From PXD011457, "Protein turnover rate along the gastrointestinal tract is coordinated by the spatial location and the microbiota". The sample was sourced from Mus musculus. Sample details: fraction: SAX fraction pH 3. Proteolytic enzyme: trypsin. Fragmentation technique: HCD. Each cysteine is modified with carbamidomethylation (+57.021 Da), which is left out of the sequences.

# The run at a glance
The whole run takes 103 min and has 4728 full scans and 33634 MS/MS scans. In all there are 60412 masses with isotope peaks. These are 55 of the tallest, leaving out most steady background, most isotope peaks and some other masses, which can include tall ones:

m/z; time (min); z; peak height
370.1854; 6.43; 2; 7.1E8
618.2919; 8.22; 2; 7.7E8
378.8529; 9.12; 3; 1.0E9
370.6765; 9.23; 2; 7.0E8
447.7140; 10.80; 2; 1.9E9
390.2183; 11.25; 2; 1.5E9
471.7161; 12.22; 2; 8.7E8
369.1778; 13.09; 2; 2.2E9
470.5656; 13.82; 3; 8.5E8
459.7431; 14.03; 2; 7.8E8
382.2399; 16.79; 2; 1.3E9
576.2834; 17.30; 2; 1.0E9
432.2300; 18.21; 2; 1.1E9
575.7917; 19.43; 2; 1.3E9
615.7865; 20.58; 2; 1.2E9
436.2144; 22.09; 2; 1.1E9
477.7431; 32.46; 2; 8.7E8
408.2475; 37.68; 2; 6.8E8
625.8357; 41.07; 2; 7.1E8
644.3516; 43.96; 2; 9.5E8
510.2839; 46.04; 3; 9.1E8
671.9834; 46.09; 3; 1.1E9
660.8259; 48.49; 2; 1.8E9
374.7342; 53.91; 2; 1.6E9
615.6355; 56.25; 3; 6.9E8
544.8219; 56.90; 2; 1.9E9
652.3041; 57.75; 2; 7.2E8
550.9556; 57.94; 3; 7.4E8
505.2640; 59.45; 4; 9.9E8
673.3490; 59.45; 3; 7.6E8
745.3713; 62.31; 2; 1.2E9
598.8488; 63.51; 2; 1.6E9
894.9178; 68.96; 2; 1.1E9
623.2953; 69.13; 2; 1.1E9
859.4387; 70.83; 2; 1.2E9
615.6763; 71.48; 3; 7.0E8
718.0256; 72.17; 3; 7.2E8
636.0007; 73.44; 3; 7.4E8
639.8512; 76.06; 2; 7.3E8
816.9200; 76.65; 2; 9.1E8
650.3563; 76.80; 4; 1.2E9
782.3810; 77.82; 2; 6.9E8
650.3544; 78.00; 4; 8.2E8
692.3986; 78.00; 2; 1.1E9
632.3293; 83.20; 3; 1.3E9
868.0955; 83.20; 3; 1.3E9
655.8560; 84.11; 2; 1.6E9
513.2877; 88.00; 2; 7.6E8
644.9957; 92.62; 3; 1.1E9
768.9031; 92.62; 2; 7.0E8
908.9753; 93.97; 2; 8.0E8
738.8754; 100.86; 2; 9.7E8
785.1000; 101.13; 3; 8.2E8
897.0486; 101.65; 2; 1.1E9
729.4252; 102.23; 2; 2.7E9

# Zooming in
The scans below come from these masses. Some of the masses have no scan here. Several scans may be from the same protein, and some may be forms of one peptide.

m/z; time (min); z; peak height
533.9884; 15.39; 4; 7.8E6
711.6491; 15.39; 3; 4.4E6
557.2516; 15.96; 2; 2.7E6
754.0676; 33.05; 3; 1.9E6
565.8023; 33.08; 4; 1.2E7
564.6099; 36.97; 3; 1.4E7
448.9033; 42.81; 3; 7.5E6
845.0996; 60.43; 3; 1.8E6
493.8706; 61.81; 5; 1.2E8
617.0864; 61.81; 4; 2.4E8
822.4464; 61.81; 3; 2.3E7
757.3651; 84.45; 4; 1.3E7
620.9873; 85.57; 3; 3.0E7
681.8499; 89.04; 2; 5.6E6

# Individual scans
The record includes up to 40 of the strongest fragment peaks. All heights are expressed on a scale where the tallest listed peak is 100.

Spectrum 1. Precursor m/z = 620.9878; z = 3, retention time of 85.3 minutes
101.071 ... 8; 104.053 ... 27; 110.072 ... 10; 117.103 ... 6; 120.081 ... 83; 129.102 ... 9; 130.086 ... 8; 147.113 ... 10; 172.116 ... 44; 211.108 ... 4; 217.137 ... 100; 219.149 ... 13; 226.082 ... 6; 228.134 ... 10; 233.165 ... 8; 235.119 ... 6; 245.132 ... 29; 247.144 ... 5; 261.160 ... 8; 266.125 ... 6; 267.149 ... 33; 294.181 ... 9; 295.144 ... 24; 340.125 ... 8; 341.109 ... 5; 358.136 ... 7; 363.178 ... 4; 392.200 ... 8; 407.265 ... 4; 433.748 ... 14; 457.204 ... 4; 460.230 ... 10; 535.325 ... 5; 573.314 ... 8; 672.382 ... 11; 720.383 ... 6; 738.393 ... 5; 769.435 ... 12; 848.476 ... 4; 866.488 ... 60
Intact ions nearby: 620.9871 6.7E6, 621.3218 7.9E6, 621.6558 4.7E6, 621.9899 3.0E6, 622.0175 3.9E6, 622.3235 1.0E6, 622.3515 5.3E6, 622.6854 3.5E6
Sequence: MLFFVQNDPPHQLFK [almost certain, 99%]
Ions assigned: 217.137 a2 | 120.081 Imm-F | 866.488 y7 | 267.149 int. FF-CO | 245.132 b2 | 104.053 Imm-M | 295.144 int. FF | 433.748 y7 2+ | 219.149 int. FV-CO | 769.435 y6 | 672.382 y5 | 228.134 int. VQ | 147.113 y1 | 460.230 int. PPHQ | 110.072 Imm-H | 129.102 y1-H2O | 294.181 y2 | 261.160 int. LF | 392.200 b3 | 101.071 Imm-Q | 233.165 int. LF-CO | 573.314 int. PPHQL | 130.086 y1-NH3 | 358.136 int. QND | 720.383 int. PPHQLF | 266.125 int. HQ | 235.119 int. PH | 535.325 y4 | 247.144 int. FV | 363.178 int. PHQ | 407.265 y3 | 457.204 int. VQND

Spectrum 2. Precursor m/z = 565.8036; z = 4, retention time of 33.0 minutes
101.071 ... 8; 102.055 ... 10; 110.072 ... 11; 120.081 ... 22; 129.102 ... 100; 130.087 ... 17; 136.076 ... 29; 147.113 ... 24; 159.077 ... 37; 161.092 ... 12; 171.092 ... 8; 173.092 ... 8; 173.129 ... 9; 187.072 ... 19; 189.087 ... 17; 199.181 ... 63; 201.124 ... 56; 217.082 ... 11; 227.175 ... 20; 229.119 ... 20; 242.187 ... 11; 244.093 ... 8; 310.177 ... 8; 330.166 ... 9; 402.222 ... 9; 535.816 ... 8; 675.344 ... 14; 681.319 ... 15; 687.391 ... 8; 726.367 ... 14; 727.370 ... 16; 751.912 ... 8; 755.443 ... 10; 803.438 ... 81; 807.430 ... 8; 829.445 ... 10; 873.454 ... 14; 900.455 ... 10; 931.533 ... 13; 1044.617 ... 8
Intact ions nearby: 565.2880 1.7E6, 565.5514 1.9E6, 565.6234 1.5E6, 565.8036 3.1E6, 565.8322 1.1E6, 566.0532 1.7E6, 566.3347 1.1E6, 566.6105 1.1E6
Sequence: ILDATDQESLELKPTSRAGSK selected as M+1 [highly likely, 90%]
Ions assigned: 129.102 y1-H2O | 803.438 y8 | 199.181 a2 | 147.113 y1 | 227.175 b2 | 130.087 y1-NH3 | 873.454 y16 2+ | 931.533 y9 | 102.055 Imm-E | 402.222 y8 2+ | 330.166 int. ESL | 687.391 y13 2+ | 101.071 Imm-Q | 173.092 y4-NH3 2+ | 751.912 y14 2+ | 807.430 y15-NH3 2+ | 1044.617 y10

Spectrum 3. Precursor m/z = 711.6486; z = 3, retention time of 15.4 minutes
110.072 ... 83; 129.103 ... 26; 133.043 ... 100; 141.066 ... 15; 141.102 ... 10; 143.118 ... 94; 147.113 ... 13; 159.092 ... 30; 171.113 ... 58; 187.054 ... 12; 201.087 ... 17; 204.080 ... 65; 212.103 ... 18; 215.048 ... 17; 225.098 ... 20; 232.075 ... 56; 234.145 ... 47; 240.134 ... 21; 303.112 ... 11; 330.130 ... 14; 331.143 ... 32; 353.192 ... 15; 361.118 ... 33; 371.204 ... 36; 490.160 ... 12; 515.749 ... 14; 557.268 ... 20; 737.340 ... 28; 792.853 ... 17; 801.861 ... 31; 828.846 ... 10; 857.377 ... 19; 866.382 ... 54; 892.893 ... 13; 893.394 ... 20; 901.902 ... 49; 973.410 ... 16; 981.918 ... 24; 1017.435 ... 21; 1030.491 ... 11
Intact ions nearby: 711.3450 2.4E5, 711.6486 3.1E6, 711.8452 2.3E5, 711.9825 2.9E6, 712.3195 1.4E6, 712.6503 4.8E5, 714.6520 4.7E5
Sequence: VACAEEWQESRTEGEHSK [almost certain, 99%]
Ions assigned: 133.043 Imm-C(cam) | 143.118 a2 | 110.072 Imm-H | 204.080 int. AC-CO | 171.113 b2 | 232.075 int. AC | 866.382 y14 2+ | 901.902 y15 2+ | 234.145 y2 | 371.204 y3 | 361.118 int. CAE | 331.143 b3 | 801.861 y13 2+ | 159.092 Imm-W | 737.340 y12 2+ | 129.103 y1-H2O | 981.918 y16 2+ | 1017.435 y17 2+ | 225.098 int. HS | 557.268 y5 | 893.394 y15-NH3 2+ | 857.377 y14-H2O 2+ | 792.853 y13-H2O 2+ | 201.087 int. AE | 973.410 y16-NH3 2+ | 353.192 y3-H2O | 515.749 y9 2+ | 330.130 int. AEE | 147.113 y1 | 892.893 y15-H2O 2+ | 490.160 int. CAEE | 1030.491 y9 | 303.112 int. ACA

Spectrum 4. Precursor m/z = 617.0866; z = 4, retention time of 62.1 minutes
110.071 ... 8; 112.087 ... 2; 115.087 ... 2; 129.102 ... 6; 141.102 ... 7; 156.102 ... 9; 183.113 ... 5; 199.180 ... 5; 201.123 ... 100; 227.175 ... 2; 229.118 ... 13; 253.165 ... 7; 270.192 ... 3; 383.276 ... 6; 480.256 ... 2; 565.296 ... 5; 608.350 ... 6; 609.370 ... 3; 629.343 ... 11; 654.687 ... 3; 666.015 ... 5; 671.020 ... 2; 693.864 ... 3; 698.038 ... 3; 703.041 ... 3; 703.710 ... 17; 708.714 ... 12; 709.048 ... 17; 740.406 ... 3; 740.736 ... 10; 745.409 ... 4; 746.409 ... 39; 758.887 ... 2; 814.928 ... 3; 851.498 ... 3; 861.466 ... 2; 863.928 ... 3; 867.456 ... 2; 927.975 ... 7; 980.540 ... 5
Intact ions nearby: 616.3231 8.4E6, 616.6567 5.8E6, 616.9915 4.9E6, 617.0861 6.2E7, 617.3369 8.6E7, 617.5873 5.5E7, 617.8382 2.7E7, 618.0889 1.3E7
Sequence: DILLRPELEELRNEHSARFK [highly likely, 90%]
Ions assigned: 201.123 a2 | 746.409 y18 3+ | 709.048 y17 3+ 13C | 229.118 b2 | 708.714 y17 3+ | 629.343 y10 2+ | 110.071 Imm-H | 927.975 y15 2+ | 608.350 y5 | 129.102 y1-H2O | 383.276 int. LLR | 199.180 int. IL-CO | 745.409 y6 | 814.928 y13 2+ | 693.864 y11 2+ | 270.192 int. LR | 671.020 y16 3+ | 112.087 Imm-R-NH3 | 227.175 int. IL

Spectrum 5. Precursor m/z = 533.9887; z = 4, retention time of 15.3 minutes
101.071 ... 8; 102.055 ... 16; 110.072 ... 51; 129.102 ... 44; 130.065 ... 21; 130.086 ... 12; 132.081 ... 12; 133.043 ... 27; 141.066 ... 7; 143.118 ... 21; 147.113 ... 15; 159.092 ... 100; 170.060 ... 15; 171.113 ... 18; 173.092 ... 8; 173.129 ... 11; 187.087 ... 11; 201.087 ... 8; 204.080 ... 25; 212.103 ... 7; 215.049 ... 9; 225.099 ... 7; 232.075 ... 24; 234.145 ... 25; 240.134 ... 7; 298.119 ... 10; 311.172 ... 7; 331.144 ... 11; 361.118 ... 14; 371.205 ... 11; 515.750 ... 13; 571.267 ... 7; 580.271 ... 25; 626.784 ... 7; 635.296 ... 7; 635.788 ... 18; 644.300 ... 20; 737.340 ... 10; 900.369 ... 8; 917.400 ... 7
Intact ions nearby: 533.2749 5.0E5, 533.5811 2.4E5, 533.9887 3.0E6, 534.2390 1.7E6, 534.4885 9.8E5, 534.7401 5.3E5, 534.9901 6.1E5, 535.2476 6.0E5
The same neutral mass as scan 3, at another charge and at about the same time. The peaks in common include scan 3's b2, b3, y1, y2, y3, y9 2+ and y12 2+.
Sequence: VACAEEWQESRTEGEHSK [almost certain, 99%]
Ions assigned: 159.092 Imm-W | 110.072 Imm-H | 129.102 y1-H2O | 133.043 Imm-C(cam) | 580.271 y10 2+ | 234.145 y2 | 204.080 int. AC-CO | 232.075 int. AC | 143.118 a2 | 644.300 y11 2+ | 171.113 b2 | 635.788 y11-NH3 2+ | 102.055 Imm-E | 147.113 y1 | 361.118 int. CAE | 515.750 y9 2+ | 130.086 y1-NH3 | 371.205 y3 | 331.144 b3 | 737.340 y12 2+ | 101.071 Imm-Q | 173.092 int. AE-CO | 201.087 int. AE | 635.296 y11-H2O 2+ | 225.099 int. HS | 571.267 y10-H2O 2+

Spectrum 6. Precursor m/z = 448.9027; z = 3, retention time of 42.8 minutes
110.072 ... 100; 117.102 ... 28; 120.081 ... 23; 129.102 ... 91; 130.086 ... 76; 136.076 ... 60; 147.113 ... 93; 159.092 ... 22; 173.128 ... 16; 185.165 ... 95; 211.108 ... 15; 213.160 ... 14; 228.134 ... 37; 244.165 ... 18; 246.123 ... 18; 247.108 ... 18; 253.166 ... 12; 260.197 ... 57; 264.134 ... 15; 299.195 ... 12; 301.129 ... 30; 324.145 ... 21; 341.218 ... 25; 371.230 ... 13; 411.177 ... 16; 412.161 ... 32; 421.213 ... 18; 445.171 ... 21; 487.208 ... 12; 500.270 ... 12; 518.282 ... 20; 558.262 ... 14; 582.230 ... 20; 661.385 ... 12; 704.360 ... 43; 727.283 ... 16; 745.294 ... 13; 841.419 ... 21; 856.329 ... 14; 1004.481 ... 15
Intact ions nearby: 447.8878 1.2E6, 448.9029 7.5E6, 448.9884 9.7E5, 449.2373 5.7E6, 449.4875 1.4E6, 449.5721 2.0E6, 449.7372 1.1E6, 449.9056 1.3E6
Sequence: IVQYHWEELK [almost certain, 99%]
Ions assigned: 110.072 Imm-H | 185.165 a2 | 147.113 y1 | 129.102 y1-H2O | 130.086 y1-NH3 | 136.076 Imm-Y | 260.197 y2 | 704.360 y5 | 228.134 int. VQ | 301.129 int. YH | 341.218 b3 | 159.092 Imm-W | 324.145 int. HW | 841.419 y6 | 445.171 int. WEE | 518.282 y4 | 582.230 int. HWEE | 421.213 y6 2+ | 1004.481 y7 | 558.262 y8-NH3 2+ | 213.160 b2 | 371.230 y3-H2O | 500.270 y4-H2O | 487.208 int. YHW

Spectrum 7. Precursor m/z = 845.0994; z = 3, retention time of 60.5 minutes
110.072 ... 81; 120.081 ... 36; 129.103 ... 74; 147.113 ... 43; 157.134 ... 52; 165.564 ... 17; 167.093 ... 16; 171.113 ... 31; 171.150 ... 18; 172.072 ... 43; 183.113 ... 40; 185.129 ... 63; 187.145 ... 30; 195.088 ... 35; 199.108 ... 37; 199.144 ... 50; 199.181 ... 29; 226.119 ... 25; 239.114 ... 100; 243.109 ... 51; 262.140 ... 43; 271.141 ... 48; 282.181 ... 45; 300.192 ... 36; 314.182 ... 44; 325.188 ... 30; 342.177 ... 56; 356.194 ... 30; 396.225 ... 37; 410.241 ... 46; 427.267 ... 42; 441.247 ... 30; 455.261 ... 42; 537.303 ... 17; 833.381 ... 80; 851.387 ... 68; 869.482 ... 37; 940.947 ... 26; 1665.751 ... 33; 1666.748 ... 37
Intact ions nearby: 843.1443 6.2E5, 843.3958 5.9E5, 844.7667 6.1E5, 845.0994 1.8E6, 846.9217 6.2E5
Sequence: IAGNVVVTLPTSTAELDGSRSSDDK selected as M+1 [highly likely, 90%]
Ions assigned: 833.381 y16 2+ | 129.103 y1-H2O | 851.387 y8 | 185.129 b2 | 342.177 int. AGNV | 157.134 a2 | 243.109 int. AGN | 271.141 int. GNV | 282.181 int. VVT-H2O | 147.113 y1 | 262.140 y2 | 455.261 b5 | 427.267 a5 | 1666.748 y16 13C | 300.192 int. VVT | 1665.751 y16 | 356.194 b4 | 537.303 b6-NH3

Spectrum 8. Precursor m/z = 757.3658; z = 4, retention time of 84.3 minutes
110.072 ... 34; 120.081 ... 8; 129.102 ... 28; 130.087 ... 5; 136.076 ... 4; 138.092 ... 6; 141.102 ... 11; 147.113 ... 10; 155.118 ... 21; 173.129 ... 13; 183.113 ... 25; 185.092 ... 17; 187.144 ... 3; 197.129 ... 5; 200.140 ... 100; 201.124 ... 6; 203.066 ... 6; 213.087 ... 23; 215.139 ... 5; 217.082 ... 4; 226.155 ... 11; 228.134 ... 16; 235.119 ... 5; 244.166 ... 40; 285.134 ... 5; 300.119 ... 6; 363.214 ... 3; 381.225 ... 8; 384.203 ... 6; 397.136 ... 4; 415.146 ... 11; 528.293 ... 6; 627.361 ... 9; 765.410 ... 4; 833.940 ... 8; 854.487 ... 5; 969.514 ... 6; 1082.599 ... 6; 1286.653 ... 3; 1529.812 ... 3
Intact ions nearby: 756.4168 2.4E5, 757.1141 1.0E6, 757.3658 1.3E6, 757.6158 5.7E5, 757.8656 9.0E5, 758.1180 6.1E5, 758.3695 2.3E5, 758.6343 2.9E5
Sequence: NLPDSDSEECLVHGDFKLDNIVFHPK selected as M+1 [highly likely, 90%]
Ions assigned: 200.140 a2 | 244.166 y2 | 110.072 Imm-H | 129.102 y1-H2O | 213.087 int. PD | 185.092 int. PD-CO | 228.134 b2 | 415.146 int. PDSD | 226.155 y2-H2O | 147.113 y1 | 627.361 y5 | 381.225 y3 | 120.081 Imm-F | 833.940 y14 2+ | 969.514 y8 | 300.119 int. PDS | 384.203 int. VFH | 528.293 y4 | 203.066 int. DS | 1082.599 y9 | 235.119 int. HP | 854.487 y7 | 130.087 y1-NH3 | 285.134 int. FH | 217.082 int. SE | 765.410 y13 2+ | 363.214 y3-H2O | 1529.812 y13

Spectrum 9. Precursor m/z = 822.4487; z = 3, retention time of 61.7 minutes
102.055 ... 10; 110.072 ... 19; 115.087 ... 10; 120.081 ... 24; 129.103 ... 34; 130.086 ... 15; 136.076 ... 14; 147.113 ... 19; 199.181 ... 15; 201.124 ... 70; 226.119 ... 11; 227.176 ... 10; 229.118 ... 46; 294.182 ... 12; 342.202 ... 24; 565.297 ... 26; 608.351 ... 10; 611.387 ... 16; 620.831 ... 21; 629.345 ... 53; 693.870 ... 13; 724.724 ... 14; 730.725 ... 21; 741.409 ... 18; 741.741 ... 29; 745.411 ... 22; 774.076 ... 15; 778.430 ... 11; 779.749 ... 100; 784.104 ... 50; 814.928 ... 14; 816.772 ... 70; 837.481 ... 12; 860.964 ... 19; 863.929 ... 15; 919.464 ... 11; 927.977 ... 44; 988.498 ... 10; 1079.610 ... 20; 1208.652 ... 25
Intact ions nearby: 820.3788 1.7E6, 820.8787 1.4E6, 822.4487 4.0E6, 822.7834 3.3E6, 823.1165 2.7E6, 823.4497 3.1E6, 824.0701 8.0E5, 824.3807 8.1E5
The same neutral mass as scan 4, at another charge and at about the same time. Recurring here: scan 4's b2, y5, y6, y10 2+, y11 2+, y13 2+ and y15 2+.
Sequence: DILLRPELEELRNEHSARFK [almost certain, 99%]
Ions assigned: 201.124 a2 | 816.772 precursor-NH3 3+ | 629.345 y10 2+ | 784.104 y19 3+ | 229.118 b2 | 927.977 y15 2+ | 129.103 y1-H2O | 1208.652 b10 | 120.081 Imm-F | 342.202 b3 | 745.411 y6 | 620.831 y10-NH3 2+ | 1079.610 b9 | 147.113 y1 | 860.964 b14 2+ | 110.072 Imm-H | 611.387 b5 | 199.181 int. IL-CO | 130.086 y1-NH3 | 814.928 y13 2+ | 693.870 y11 2+ | 294.182 y2 | 837.481 b7 | 919.464 y15-NH3 2+ | 988.498 y8 | 102.055 Imm-E | 227.176 int. IL | 608.351 y5

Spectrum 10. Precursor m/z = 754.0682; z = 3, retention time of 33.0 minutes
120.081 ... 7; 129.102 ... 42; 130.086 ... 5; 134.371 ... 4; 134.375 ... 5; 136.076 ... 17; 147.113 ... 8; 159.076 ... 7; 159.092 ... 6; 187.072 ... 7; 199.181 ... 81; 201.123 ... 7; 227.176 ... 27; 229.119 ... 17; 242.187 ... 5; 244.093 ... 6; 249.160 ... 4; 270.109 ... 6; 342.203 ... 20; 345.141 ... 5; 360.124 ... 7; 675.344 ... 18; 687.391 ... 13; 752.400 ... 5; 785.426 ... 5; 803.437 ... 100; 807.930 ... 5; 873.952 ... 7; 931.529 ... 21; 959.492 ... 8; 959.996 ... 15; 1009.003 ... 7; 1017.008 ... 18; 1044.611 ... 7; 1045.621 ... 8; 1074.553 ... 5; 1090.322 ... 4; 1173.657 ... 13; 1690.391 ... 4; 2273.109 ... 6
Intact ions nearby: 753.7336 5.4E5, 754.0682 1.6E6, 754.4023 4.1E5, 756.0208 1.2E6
Sequence: ILDATDQESLELKPTSRAGSK selected as M+1 [highly likely, 90%]
Ions assigned: 803.437 y8 | 199.181 a2 | 129.102 y1-H2O | 227.176 b2 | 931.529 y9 | 342.203 b3 | 1017.008 y19 2+ | 229.119 int. LD | 959.996 y18 2+ 13C | 1173.657 y11 | 687.391 y13 2+ | 147.113 y1 | 959.492 y18 2+ | 1045.621 y10 13C | 187.072 int. DA | 1044.611 y10 | 159.076 int. DA-CO | 201.123 int. SL | 244.093 int. DQ | 242.187 int. LK | 130.086 y1-NH3 | 785.426 y8-H2O | 345.141 int. TDQ

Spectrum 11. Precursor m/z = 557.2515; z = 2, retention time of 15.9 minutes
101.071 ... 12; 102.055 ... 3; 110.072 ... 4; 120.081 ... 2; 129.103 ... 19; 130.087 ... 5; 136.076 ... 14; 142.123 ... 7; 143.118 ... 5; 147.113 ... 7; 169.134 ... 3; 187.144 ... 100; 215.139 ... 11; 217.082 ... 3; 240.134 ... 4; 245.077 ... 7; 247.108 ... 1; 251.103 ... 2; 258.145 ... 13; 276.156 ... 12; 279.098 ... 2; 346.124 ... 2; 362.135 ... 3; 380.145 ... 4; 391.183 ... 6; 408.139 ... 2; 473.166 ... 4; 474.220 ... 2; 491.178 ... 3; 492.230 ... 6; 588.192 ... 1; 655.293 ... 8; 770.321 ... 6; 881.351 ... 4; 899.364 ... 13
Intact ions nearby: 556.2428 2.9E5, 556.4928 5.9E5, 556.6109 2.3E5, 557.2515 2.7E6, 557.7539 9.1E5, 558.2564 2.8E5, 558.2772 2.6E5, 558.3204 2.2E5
Sequence: TIEDYTDEK [almost certain, 99%]
Ions assigned: 187.144 a2 | 129.103 y1-H2O | 136.076 Imm-Y | 899.364 y7 | 258.145 y2-H2O | 276.156 y2 | 215.139 b2 | 655.293 y5 | 245.077 int. ED | 147.113 y1 | 391.183 y3 | 492.230 y4 | 770.321 y6 | 130.087 y1-NH3 | 881.351 y7-H2O | 380.145 int. DYT | 102.055 Imm-E | 362.135 int. DYT-H2O | 217.082 int. TD | 346.124 int. TDE | 251.103 int. DY-CO | 408.139 int. EDY | 279.098 int. DY | 474.220 y4-H2O

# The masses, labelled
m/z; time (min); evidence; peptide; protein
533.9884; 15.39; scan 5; VACAEEWQESRTEGEHSK; Tiprl
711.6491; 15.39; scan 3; VACAEEWQESRTEGEHSK; Tiprl
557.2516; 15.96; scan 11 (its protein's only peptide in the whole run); TIEDYTDEK; Irak4 (rests on one peptide)
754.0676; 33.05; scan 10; ILDATDQESLELKPTSRAGSK selected as M+1; Kiaa0319l
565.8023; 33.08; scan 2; ILDATDQESLELKPTSRAGSK selected as M+1; Kiaa0319l
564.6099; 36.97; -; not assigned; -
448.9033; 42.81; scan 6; IVQYHWEELK; Kiaa0319l
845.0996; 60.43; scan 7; IAGNVVVTLPTSTAELDGSRSSDDK selected as M+1; Kiaa0319l
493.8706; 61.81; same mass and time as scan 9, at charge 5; DILLRPELEELRNEHSARFK; Cyb5r3
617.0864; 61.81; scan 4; DILLRPELEELRNEHSARFK; Cyb5r3
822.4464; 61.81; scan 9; DILLRPELEELRNEHSARFK; Cyb5r3
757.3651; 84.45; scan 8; NLPDSDSEECLVHGDFKLDNIVFHPK selected as M+1; Acad11
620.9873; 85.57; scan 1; MLFFVQNDPPHQLFK; Kiaa0319l
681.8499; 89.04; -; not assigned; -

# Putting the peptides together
- Scans 1, 2, 6, 7 and 10: 4 peptides of Dyslexia-associated protein KIAA0319-like protein (Kiaa0319l, Q8K135). These scans cover residues 438-447, 696-720, 840-854 and 969-989 of its 1048 residues.